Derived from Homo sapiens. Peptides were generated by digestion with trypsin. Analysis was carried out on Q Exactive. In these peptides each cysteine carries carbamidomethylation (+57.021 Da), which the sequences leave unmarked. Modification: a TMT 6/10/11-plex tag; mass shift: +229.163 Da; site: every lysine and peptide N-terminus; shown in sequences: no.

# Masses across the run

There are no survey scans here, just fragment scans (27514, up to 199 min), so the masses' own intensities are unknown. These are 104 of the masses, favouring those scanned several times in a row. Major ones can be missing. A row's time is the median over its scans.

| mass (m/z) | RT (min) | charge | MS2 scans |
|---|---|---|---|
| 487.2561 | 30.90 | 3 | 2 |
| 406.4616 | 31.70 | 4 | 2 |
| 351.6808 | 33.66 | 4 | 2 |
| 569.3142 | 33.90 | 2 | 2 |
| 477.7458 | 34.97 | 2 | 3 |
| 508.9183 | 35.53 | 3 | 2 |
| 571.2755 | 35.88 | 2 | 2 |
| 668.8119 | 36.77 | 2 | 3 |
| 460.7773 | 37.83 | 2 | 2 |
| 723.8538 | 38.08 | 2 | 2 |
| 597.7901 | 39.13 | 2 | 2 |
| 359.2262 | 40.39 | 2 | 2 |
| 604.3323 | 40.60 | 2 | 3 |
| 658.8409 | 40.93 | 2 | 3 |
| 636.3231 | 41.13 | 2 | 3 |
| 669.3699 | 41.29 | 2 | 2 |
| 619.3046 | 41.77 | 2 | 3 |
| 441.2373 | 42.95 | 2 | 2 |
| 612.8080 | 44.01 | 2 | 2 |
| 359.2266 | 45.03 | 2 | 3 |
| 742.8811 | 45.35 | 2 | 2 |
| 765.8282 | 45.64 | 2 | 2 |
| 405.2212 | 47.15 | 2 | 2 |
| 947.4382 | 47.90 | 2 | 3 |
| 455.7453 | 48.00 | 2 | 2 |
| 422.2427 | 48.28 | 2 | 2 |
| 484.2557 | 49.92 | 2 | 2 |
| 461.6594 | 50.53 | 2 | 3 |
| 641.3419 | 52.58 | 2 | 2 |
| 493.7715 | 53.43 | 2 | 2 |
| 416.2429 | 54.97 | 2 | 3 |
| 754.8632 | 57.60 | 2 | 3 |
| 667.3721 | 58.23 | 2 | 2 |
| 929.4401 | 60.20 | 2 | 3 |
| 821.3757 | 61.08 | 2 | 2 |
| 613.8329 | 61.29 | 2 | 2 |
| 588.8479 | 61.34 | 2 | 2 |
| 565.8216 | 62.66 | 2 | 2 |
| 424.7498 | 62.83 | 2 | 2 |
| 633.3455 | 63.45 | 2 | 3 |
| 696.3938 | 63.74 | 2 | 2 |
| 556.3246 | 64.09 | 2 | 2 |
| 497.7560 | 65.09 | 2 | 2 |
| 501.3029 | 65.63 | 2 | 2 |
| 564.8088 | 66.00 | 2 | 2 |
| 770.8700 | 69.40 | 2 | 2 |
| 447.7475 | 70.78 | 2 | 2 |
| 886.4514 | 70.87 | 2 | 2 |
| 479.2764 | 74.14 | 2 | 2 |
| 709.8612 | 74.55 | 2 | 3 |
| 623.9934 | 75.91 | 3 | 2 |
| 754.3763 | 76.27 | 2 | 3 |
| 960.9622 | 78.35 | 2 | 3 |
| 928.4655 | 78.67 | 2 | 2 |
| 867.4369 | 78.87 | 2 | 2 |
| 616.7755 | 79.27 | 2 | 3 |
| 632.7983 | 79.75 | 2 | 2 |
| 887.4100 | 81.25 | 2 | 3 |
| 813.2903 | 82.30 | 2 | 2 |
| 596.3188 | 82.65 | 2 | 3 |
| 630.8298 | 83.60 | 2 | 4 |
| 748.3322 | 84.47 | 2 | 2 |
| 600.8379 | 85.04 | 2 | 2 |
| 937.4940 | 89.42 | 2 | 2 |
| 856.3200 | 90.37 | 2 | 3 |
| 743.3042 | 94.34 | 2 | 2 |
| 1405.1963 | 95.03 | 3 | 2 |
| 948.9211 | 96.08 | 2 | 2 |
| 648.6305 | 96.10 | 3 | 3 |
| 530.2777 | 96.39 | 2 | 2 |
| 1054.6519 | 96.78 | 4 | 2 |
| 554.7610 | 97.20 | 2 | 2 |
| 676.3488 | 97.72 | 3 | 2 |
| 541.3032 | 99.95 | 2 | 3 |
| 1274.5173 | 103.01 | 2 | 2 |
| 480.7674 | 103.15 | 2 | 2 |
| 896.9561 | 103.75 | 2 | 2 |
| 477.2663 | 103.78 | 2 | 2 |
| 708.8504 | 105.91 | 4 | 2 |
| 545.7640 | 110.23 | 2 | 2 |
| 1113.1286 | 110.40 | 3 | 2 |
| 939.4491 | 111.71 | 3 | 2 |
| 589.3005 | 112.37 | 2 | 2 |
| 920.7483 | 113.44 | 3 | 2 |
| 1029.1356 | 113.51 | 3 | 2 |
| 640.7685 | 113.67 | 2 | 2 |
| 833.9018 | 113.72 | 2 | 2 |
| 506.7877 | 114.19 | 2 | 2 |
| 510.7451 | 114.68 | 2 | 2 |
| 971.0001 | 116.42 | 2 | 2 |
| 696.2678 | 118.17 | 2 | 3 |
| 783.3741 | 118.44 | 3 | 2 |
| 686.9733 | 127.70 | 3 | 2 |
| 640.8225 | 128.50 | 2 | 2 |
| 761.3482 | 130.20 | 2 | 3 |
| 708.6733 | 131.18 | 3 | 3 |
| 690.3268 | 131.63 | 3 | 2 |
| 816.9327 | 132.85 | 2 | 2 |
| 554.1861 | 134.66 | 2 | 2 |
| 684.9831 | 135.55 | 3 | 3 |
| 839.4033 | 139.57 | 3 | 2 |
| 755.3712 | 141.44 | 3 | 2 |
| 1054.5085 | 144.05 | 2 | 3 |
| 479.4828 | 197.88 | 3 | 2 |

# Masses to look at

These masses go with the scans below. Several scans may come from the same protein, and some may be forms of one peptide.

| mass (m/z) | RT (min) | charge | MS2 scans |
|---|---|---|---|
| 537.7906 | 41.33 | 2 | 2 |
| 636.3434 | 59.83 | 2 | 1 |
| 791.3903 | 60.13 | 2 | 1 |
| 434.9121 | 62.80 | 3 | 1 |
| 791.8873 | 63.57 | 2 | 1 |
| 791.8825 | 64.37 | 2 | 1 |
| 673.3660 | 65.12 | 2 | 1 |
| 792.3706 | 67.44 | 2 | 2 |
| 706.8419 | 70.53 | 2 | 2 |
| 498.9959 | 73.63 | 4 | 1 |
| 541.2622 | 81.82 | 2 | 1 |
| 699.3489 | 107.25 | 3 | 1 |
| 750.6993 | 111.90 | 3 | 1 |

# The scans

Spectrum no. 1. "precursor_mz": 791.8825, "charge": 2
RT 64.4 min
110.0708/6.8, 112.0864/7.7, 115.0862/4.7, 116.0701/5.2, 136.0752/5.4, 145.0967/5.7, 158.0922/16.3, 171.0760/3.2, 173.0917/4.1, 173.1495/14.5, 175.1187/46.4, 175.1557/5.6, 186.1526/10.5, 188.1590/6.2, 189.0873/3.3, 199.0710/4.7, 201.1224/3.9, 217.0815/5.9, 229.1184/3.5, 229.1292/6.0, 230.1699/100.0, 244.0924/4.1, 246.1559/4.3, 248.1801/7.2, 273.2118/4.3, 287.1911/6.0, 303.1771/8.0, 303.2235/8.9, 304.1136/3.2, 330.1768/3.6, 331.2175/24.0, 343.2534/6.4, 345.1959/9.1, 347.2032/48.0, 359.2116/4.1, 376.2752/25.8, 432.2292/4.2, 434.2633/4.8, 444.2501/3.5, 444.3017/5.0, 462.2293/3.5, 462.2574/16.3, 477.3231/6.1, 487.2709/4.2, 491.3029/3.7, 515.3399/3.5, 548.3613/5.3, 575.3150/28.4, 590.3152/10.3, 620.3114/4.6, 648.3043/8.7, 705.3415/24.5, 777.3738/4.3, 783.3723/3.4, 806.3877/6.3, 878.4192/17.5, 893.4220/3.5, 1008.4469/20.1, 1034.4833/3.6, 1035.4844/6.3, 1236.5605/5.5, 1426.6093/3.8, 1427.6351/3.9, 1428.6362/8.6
Peptide call: TMQN[Deamidated]TSDLDTAR
Confidence in the match: 99%
Source protein: Junction plakoglobin (JUP, P14923)
Explained peaks: 112.0864 imm. R-NH3 | 145.0967 int. TA-CO | 158.0922 y1-NH3 | 171.0760 int. TS-H2O | 173.0917 int. TA | 175.1187 y1 | 189.0873 int. TS | 199.0710 int. N[Deamidated]T-H2O | 201.1224 int. DL-CO | 217.0815 int. N[Deamidated]T | 229.1184 int. DL | 229.1292 y2-NH3 | 230.1699 intact tag | 244.0924 int. QN[Deamidated] | 246.1559 y2 | 303.2235 a1 | 304.1136 int. N[Deamidated]TS | 330.1768 y3-NH3 | 331.2175 b1 | 347.2032 y3 | 434.2633 a2 | 444.2501 b2-H2O | 462.2293 y4 | 462.2574 b2 | 575.3150 y5 | 590.3152 b3 | 705.3415 b4 | 777.3738 y7 | 783.3723 parent-NH3²⁺ | 806.3877 b5 | 878.4192 y8 | 893.4220 b6 | 1008.4469 b7 | 1236.5605 b9

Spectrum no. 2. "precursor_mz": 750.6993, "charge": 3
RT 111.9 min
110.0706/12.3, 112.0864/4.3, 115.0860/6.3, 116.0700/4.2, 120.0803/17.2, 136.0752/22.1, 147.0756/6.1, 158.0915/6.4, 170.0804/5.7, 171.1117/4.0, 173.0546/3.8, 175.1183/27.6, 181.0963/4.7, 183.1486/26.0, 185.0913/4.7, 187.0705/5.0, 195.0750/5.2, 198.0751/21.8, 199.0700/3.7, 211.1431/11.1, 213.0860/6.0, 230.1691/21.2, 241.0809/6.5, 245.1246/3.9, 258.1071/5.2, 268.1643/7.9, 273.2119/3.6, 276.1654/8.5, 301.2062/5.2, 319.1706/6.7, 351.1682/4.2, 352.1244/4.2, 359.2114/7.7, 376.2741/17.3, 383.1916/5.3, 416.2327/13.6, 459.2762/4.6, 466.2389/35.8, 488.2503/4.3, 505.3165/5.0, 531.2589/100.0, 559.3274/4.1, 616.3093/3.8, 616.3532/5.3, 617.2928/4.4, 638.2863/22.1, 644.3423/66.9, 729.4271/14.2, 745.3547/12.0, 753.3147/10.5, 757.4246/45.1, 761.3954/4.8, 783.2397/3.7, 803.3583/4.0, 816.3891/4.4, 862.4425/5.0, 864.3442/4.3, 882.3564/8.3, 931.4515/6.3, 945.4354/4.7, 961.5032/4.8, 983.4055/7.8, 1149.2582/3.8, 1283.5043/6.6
Peptide call: ADDLLPLGDQTQ[Deamidated]DGDFGSR
Confidence in the match: 98%
Source protein: U4/U6.U5 tri-snRNP-associated protein 1 (SART1, O43290)
Explained peaks: 112.0864 imm. R-NH3 | 120.0803 imm. F | 158.0915 y1-NH3 | 171.1117 int. LG | 173.0546 int. GD | 175.1183 y1 | 183.1486 int. LP-CO | 211.1431 int. LP | 230.1691 intact tag | 245.1246 y2-NH3 | 268.1643 int. PLG | 273.2119 a1 | 301.2062 b1 | 319.1706 y3 | 383.1916 int. PLGD | 416.2327 b2 | 466.2389 y4 | 531.2589 b3 | 638.2863 y6 | 644.3423 b4 | 729.4271 a5 | 753.3147 y7 | 757.4246 b5 | 864.3442 y8-H2O | 882.3564 y8 | 983.4055 y9 | 1283.5043 y12

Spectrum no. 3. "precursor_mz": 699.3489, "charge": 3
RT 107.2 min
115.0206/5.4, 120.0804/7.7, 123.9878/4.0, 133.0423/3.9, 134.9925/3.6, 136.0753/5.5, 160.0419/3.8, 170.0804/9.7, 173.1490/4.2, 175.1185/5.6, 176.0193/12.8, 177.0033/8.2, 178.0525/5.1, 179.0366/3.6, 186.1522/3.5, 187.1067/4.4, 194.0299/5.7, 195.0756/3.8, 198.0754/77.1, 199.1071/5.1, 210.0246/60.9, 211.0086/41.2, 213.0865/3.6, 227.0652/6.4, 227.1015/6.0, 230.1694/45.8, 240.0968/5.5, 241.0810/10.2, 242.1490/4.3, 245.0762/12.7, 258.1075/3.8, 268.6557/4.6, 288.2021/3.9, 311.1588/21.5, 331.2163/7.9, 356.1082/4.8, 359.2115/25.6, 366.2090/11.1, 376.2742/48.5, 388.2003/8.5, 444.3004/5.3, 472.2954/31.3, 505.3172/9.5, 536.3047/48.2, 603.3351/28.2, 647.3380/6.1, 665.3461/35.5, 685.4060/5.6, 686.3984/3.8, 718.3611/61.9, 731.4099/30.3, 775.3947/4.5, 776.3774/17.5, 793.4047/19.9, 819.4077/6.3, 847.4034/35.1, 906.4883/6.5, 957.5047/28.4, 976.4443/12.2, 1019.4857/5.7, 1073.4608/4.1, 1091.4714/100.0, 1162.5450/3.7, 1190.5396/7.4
Peptide call: ELMDEEDVLQECK
Confidence in the match: 99%
Source protein: Serine/threonine-protein phosphatase 6 regulatory subunit 3 (PPP6R3, Q5H9R7)
Explained peaks: 133.0423 imm. C(cam) | 227.0652 int. DE-H2O | 230.1694 intact tag | 240.0968 int. QE-H2O | 242.1490 int. LQ | 245.0762 int. DE | 258.1075 int. QE | 268.6557 y2²⁺ | 331.2163 a1 | 359.2115 b1 | 376.2742 y1 | 388.2003 y4-H2O²⁺ | 444.3004 a2 | 472.2954 b2 | 536.3047 y2 | 603.3351 b3 | 647.3380 y3-H2O | 665.3461 y3 | 718.3611 b4 | 775.3947 y4-H2O | 776.3774 y4-NH3 | 793.4047 y4 | 819.4077 a5 | 847.4034 b5 | 906.4883 y5 | 976.4443 b6 | 1073.4608 b7-H2O | 1091.4714 b7 | 1162.5450 a8 | 1190.5396 b8

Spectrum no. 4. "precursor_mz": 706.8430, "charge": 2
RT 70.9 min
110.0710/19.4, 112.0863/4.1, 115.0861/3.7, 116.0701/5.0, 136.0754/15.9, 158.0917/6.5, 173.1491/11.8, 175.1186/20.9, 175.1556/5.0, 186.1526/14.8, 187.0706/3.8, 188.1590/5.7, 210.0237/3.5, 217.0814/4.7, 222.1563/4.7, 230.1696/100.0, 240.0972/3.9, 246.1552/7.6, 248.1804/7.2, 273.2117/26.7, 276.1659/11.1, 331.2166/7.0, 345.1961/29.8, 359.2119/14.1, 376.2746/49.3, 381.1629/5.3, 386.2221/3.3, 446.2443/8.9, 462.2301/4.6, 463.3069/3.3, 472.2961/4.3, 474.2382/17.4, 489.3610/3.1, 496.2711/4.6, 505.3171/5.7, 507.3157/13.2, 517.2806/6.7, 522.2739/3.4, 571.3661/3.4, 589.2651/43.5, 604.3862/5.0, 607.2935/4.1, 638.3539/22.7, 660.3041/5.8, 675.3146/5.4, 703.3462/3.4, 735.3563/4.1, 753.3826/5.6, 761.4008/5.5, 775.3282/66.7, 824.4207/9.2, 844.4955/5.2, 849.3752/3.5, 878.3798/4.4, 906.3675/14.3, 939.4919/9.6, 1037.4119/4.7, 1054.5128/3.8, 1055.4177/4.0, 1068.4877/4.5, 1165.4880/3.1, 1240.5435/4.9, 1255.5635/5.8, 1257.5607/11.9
Peptide call: DEDADMMK
Confidence in the match: 99%
Source protein: Splicing factor C9orf78 (C9orf78, Q9NZ63)
Explained peaks: 187.0706 int. DA | 230.1696 intact tag | 345.1961 b1 | 376.2746 y1 | 446.2443 a2 | 474.2382 b2 | 507.3157 y2 | 589.2651 b3 | 638.3539 y3 | 660.3041 b4 | 753.3826 y4 | 775.3282 b5 | 824.4207 y5 | 878.3798 a6 | 906.3675 b6 | 1037.4119 b7 | 1068.4877 y7

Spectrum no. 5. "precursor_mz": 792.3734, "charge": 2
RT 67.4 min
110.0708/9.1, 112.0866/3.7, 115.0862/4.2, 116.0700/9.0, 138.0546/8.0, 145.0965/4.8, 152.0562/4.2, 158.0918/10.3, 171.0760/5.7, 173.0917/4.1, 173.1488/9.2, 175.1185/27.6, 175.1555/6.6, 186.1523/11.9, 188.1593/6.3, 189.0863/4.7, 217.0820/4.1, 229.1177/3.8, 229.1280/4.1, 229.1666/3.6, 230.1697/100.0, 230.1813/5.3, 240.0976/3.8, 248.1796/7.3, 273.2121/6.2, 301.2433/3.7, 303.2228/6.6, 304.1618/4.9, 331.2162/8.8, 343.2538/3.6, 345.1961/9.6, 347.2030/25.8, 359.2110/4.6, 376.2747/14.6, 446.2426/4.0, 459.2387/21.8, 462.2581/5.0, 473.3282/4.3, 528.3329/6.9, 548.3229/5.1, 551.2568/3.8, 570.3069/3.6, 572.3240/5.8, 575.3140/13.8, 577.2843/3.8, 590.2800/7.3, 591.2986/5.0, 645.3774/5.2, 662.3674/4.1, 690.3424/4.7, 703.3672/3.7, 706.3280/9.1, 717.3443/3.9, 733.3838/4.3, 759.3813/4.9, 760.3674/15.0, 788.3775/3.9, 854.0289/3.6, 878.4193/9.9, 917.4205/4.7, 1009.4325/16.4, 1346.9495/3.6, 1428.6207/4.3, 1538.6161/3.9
Relative to scan 1, the neutral mass is about 0.98 Da heavier. The peaks in common include that scan's b1, b2, y1, y3, y5 and y8. Shifted by that mass: that scan's b3 to 591.2986, b4 to 706.3280, b7 to 1009.4325.
Peptide call: TMQ[Deamidated]N[Deamidated]TSDLDTAR
Confidence in the match: 99%
Source protein: Junction plakoglobin (JUP, P14923)
Explained peaks: 112.0866 imm. R-NH3 | 158.0918 y1-NH3 | 175.1185 y1 | 229.1280 y2-NH3 | 230.1697 intact tag | 303.2228 a1 | 331.2162 b1 | 347.2030 y3 | 462.2581 b2 | 575.3140 y5 | 591.2986 b3 | 690.3424 y6 | 706.3280 b4 | 878.4193 y8 | 1009.4325 b7

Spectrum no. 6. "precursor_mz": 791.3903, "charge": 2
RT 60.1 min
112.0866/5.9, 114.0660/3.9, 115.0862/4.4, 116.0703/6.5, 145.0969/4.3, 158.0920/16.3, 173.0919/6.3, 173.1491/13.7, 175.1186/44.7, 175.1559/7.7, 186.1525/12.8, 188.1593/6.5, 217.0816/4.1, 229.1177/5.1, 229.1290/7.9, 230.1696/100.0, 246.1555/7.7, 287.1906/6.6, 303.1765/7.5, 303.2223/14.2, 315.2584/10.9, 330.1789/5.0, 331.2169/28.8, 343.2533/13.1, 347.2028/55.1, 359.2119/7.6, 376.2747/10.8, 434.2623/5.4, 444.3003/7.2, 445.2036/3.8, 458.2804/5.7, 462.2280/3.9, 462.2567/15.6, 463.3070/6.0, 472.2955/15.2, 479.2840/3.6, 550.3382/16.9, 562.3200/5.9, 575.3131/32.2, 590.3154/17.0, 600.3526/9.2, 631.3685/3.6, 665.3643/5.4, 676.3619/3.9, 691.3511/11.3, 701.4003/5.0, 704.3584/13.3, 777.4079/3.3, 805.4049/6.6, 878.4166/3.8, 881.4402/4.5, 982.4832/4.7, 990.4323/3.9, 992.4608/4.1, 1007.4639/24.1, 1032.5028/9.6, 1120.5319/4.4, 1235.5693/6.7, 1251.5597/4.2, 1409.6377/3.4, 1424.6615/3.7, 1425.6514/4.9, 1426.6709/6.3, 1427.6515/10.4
Compared with scan 1, the neutral mass is about 0.98 Da lighter. Recurring here: that scan's b2, b3, y1, y2, y3, y4, y5 and y8. Moved by the same mass: that scan's b4 to 704.3584, b5 to 805.4049, b7 to 1007.4639, b9 to 1235.5693.
Peptide call: TMQNTSDLDTAR
Confidence in the match: 99%
Source protein: Junction plakoglobin (JUP, P14923)
Explained peaks: 112.0866 imm. R-NH3 | 145.0969 int. TA-CO | 158.0920 y1-NH3 | 173.0919 int. TA | 175.1186 y1 | 217.0816 int. DT | 229.1177 int. DL | 229.1290 y2-NH3 | 230.1696 intact tag | 246.1555 y2 | 303.2223 a1 | 330.1789 y3-NH3 | 331.2169 b1 | 347.2028 y3 | 434.2623 a2 | 445.2036 y4-NH3 | 462.2280 y4 | 462.2567 b2 | 562.3200 a3 | 575.3131 y5 | 590.3154 b3 | 676.3619 a4 | 704.3584 b4 | 777.4079 a5 | 805.4049 b5 | 878.4166 y8 | 990.4323 b7-NH3 | 992.4608 y9 | 1007.4639 b7 | 1235.5693 b9 | 1251.5597 y11
Probably mixed in: LEQTSEDSSK [z=2] - 376.2747 y1 | 463.3070 y2 | 472.2955 b2 | 550.3382 y3 | 600.3526 b3 | 665.3643 y4 | 701.4003 b4 | 881.4402 y6 | 982.4832 y7 | 1032.5028 b7

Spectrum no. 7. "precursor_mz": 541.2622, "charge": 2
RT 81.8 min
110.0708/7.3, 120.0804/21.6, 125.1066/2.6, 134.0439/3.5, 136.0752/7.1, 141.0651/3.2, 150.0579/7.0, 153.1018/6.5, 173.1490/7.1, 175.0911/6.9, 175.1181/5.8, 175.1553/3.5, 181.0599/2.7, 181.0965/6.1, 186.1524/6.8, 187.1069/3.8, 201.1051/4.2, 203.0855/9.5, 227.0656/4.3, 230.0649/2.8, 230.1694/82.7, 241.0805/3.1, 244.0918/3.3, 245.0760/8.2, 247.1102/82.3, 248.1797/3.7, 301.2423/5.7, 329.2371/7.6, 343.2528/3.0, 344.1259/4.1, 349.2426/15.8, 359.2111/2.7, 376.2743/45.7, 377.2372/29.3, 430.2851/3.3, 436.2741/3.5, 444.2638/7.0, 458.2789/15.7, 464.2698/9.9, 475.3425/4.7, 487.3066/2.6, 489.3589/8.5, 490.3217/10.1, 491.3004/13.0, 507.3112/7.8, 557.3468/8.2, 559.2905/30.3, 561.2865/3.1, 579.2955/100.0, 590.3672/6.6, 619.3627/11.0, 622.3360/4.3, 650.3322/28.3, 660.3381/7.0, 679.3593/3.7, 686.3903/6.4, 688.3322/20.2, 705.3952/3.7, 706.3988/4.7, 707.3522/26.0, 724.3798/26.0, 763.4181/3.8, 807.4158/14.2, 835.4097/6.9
Peptide call: FSDAGQPM
Confidence in the match: 99%
Source protein: Nucleosome assembly protein 1-like 1 (NAP1L1, P55209)
Explained peaks: 120.0804 imm. F | 150.0579 y1 | 230.1694 intact tag | 244.0918 int. DAG | 247.1102 y2 | 349.2426 a1 | 377.2372 b1 | 436.2741 a2 | 464.2698 b2 | 561.2865 b3-H2O | 579.2955 b3 | 622.3360 a4 | 650.3322 b4 | 679.3593 a5 | 707.3522 b5 | 807.4158 a6 | 835.4097 b6

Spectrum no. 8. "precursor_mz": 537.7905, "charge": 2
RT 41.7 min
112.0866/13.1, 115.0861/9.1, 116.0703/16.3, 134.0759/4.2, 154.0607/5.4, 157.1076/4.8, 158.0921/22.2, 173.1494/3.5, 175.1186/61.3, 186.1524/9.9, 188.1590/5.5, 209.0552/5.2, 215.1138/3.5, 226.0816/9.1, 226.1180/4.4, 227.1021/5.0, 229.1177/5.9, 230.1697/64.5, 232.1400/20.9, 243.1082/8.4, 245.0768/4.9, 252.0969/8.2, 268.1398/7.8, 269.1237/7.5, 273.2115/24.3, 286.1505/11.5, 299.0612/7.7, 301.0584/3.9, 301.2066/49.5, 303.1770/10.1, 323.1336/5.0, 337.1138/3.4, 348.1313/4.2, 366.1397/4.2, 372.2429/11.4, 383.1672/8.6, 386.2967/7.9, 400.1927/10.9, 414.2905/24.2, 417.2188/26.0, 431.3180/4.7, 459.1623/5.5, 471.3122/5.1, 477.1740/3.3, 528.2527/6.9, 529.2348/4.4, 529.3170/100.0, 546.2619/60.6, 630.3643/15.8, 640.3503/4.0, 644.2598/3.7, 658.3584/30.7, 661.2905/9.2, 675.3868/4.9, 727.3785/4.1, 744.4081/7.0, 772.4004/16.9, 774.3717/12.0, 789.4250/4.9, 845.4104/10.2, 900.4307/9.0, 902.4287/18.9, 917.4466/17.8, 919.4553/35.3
Peptide call: ALDENQR
Confidence in the match: 99%
Source protein: Large ribosomal subunit protein mL46 (MRPL46, Q9H2W6)
Explained peaks: 112.0866 imm. R-NH3 | 157.1076 y1-H2O | 158.0921 y1-NH3 | 175.1186 y1 | 215.1138 int. NQ-CO | 229.1177 int. LD | 230.1697 intact tag | 243.1082 int. NQ | 245.0768 int. DE | 273.2115 a1 | 286.1505 y2-NH3 | 301.2066 b1 | 303.1770 y2 | 386.2967 a2 | 400.1927 y3-NH3 | 414.2905 b2 | 417.2188 y3 | 528.2527 y4-H2O | 529.2348 y4-NH3 | 529.3170 b3 | 546.2619 y4 | 630.3643 a4 | 640.3503 b4-H2O | 644.2598 y5-NH3 | 658.3584 b4 | 661.2905 y5 | 744.4081 a5 | 772.4004 b5 | 774.3717 y6

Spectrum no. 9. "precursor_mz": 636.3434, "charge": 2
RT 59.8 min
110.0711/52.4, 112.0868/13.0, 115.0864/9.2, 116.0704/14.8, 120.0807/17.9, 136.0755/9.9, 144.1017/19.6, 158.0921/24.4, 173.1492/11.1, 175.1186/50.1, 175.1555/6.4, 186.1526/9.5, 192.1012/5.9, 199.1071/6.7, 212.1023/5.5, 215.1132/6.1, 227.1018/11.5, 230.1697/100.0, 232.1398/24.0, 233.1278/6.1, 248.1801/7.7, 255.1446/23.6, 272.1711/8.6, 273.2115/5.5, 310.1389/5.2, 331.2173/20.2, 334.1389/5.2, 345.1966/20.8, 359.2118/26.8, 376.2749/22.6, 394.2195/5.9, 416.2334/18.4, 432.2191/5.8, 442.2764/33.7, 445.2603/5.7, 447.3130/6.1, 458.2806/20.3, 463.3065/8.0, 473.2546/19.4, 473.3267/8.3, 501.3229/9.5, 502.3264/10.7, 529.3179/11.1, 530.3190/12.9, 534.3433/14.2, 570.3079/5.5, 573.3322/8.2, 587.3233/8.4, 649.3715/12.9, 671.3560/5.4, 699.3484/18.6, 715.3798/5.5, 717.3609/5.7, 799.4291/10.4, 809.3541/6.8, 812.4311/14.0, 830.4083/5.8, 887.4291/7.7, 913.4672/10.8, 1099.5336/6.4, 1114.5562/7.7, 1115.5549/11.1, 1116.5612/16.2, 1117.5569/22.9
Peptide call: ENPELVEGR
Confidence in the match: 99%
Source protein: Transmembrane protein 54 (TMEM54, Q969K7)
Explained peaks: 112.0868 imm. R-NH3 | 158.0921 y1-NH3 | 175.1186 y1 | 215.1132 y2-NH3 | 230.1697 intact tag | 232.1398 y2 | 331.2173 a1 | 359.2118 b1 | 445.2603 a2 | 473.2546 b2 | 570.3079 b3 | 573.3322 y5 | 671.3560 a4 | 699.3484 b4 | 799.4291 y7 | 812.4311 b5 | 913.4672 y8

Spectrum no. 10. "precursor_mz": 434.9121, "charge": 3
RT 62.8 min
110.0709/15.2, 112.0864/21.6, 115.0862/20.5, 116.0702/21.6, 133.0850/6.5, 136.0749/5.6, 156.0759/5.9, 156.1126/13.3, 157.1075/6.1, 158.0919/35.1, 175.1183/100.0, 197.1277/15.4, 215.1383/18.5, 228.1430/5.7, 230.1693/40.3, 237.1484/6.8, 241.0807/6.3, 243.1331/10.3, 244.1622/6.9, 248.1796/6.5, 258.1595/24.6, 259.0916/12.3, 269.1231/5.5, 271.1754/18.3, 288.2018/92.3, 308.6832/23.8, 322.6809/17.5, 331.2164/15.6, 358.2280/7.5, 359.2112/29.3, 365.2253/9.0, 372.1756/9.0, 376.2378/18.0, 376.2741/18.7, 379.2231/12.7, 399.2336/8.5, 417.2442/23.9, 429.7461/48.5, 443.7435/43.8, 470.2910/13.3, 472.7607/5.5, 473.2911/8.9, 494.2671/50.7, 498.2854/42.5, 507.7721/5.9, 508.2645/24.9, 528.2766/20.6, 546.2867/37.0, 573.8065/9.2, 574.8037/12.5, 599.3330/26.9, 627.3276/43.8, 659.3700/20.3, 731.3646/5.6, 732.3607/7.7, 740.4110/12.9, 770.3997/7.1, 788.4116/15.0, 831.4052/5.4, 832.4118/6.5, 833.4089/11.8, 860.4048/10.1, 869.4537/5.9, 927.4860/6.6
Peptide call: ERELEEIR
Confidence in the match: 80%
Close rivals: EREIEELR (15%)
The sequence fits with Ile and with Leu.
Source protein: U4/U6.U5 tri-snRNP-associated protein 1 (SART1, O43290) (or a close relative)
Explained peaks (first sequence): 112.0864 imm. R-NH3 | 157.1075 y1-H2O | 158.0919 y1-NH3 | 175.1183 y1 | 215.1383 int. EL-CO | 230.1693 intact tag | 241.0807 int. EE-H2O | 243.1331 int. EL | 258.1595 b2²⁺ | 259.0916 int. EE | 271.1754 y2-NH3 | 288.2018 y2 | 322.6809 b3²⁺ | 331.2164 a1 | 359.2112 b1 | 372.1756 int. ELE | 379.2231 b4²⁺ | 399.2336 y3-H2O | 417.2442 y3 | 443.7435 b5²⁺ | 472.7607 y7²⁺ | 498.2854 b2-NH3 | 508.2645 b6²⁺ | 528.2766 y4-H2O | 546.2867 y4 | 627.3276 b3-NH3 | 659.3700 y5 | 740.4110 b4-NH3 | 770.3997 y6-H2O | 788.4116 y6 | 869.4537 b5-NH3 | 927.4860 y7-NH3

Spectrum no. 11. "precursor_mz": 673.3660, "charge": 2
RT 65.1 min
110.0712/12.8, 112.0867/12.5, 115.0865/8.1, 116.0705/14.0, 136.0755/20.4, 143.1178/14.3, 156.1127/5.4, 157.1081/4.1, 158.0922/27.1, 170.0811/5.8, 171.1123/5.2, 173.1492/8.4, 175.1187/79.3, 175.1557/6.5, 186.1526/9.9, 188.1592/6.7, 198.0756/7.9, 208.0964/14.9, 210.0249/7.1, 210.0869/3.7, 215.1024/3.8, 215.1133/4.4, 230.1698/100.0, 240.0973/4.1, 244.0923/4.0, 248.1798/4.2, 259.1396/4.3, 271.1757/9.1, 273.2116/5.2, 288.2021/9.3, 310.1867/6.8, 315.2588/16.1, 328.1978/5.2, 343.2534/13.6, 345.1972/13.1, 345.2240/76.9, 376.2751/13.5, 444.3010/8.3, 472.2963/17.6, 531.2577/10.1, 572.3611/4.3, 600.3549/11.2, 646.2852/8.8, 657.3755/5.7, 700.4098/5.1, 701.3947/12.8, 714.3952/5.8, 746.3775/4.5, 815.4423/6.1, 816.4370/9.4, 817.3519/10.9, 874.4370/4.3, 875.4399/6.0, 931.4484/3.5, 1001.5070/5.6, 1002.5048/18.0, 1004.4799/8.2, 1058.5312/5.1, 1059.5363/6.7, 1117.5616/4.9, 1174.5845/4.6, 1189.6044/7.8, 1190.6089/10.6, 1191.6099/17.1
Peptide call: LEQGGTADGLR
Confidence in the match: 99%
Source protein: U4/U6.U5 tri-snRNP-associated protein 1 (SART1, O43290)
Explained peaks: 112.0867 imm. R-NH3 | 157.1081 y1-H2O | 158.0922 y1-NH3 | 175.1187 y1 | 230.1698 intact tag | 244.0923 int. ADG | 271.1757 y2-NH3 | 288.2021 y2 | 315.2588 a1 | 328.1978 y3-NH3 | 343.2534 b1 | 345.2240 y3 | 444.3010 a2 | 472.2963 b2 | 572.3611 a3 | 600.3549 b3 | 657.3755 b4 | 714.3952 b5 | 746.3775 y8 | 815.4423 b6 | 874.4370 y9 | 1001.5070 b8 | 1058.5312 b9 | 1059.5363 b9+i

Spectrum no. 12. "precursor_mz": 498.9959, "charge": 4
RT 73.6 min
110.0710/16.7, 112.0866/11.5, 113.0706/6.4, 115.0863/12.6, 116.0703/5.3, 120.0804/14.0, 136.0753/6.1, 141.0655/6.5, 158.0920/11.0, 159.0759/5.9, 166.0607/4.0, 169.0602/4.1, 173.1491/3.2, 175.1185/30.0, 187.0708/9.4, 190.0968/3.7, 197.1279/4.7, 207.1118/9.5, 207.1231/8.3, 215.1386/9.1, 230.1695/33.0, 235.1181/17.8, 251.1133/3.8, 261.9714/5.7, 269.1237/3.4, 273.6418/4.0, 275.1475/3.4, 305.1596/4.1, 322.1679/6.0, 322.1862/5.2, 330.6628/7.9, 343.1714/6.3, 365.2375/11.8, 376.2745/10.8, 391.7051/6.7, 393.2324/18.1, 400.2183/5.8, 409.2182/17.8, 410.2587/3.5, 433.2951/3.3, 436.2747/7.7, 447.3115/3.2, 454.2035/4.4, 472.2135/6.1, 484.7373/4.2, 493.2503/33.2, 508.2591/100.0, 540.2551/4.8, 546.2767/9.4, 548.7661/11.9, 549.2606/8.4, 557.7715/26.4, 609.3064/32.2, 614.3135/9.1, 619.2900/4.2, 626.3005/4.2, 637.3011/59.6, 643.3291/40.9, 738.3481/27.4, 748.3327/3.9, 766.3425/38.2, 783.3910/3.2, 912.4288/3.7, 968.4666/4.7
Peptide call: YDEELEGERPHSFR
Confidence in the match: 99%
Source protein: U4/U6.U5 tri-snRNP-associated protein 1 (SART1, O43290)
Explained peaks: 110.0710 imm. H | 112.0866 imm. R-NH3 | 120.0804 imm. F | 136.0753 imm. Y | 158.0920 y1-NH3 | 159.0759 int. EG-CO | 169.0602 int. EG-H2O | 175.1185 y1 | 187.0708 int. EG | 207.1231 int. PH-CO | 230.1695 intact tag | 235.1181 int. PH | 273.6418 y4²⁺ | 305.1596 y2-NH3 | 322.1679 y5²⁺ | 322.1862 y2 | 343.1714 int. GER | 365.2375 a1 | 391.7051 y6-NH3²⁺ | 393.2324 b1 | 400.2183 y6²⁺ | 409.2182 y3 | 472.2135 int. EGER | 484.7373 y8-NH3²⁺ | 493.2503 y8²⁺ | 508.2591 b2 | 546.2767 y4 | 548.7661 y9-H2O²⁺ | 549.2606 y9-NH3²⁺ | 557.7715 y9²⁺ | 609.3064 a3 | 614.3135 y10²⁺ | 619.2900 b3-H2O | 626.3005 y5-NH3 | 637.3011 b3 | 643.3291 y5 | 738.3481 a4 | 748.3327 b4-H2O | 766.3425 b4 | 968.4666 y8-NH3

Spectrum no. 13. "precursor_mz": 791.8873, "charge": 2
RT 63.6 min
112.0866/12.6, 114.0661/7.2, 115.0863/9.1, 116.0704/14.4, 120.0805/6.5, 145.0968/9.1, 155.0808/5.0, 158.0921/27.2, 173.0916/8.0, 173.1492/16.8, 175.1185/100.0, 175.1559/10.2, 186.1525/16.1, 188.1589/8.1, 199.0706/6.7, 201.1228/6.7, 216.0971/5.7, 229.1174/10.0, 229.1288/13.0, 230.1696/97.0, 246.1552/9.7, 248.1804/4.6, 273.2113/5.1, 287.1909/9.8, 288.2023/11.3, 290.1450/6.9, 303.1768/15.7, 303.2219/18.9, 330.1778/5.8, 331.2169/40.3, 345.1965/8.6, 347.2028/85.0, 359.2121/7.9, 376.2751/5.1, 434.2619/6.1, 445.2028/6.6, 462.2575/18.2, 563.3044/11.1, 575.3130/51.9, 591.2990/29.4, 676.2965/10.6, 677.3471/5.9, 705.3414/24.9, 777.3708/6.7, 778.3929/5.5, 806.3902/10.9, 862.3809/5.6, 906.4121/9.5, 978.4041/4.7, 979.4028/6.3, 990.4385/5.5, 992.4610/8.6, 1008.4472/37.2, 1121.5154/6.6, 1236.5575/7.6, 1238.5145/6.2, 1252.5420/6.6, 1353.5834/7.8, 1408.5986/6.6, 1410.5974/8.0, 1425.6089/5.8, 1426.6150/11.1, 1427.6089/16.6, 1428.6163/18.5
The same precursor as scan 1. A modification may sit on another residue here, which would move the fragments between the two sites. The peaks in common include that scan's b5, b7, b9, y1, y2, y3, y5 and y7.
Peptide call: TMQ[Deamidated]NTSDLDTAR
Confidence in the match: 90%
Source protein: Junction plakoglobin (JUP, P14923)
Explained peaks: 112.0866 imm. R-NH3 | 145.0968 int. TA-CO | 155.0808 int. TA-H2O | 158.0921 y1-NH3 | 173.0916 int. TA | 175.1185 y1 | 201.1228 int. DL-CO | 216.0971 int. NT | 229.1174 int. DL | 229.1288 y2-NH3 | 230.1696 intact tag | 246.1552 y2 | 303.2219 a1 | 330.1778 y3-NH3 | 331.2169 b1 | 347.2028 y3 | 434.2619 a2 | 445.2028 y4-NH3 | 462.2575 b2 | 563.3044 a3 | 575.3130 y5 | 591.2990 b3 | 677.3471 a4 | 705.3414 b4 | 777.3708 y7 | 778.3929 a5 | 806.3902 b5 | 990.4385 b7-H2O | 992.4610 y9 | 1008.4472 b7 | 1236.5575 b9 | 1252.5420 y11

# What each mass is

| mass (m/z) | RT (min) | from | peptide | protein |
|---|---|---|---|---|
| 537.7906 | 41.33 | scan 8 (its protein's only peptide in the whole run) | ALDENQR | MRPL46 (rests on one peptide) |
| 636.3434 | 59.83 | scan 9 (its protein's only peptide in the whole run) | ENPELVEGR | TMEM54 (rests on one peptide) |
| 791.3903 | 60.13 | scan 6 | TMQNTSDLDTAR | JUP |
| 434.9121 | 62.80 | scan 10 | ERELEEIR (I or L uncertain) | SART1 (or a close relative) |
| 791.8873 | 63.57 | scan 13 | TMQ[Deamidated]NTSDLDTAR | JUP |
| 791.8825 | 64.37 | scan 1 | TMQN[Deamidated]TSDLDTAR | JUP |
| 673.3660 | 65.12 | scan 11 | LEQGGTADGLR | SART1 |
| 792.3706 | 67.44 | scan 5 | TMQ[Deamidated]N[Deamidated]TSDLDTAR | JUP |
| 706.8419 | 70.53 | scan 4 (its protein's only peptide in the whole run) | DEDADMMK | C9orf78 (rests on one peptide) |
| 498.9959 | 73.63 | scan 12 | YDEELEGERPHSFR | SART1 |
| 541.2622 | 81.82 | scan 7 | FSDAGQPM | NAP1L1 |
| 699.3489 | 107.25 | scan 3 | ELMDEEDVLQECK | PPP6R3 |
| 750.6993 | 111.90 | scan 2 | ADDLLPLGDQTQ[Deamidated]DGDFGSR | SART1 |

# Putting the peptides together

- Scans 2, 10, 11 and 12: 4 peptides of U4/U6.U5 tri-snRNP-associated protein 1 (SART1, O43290). These scans cover residues 337-369 and 420-438 of its 800 residues. 1 of the peptides could also come from a close relative.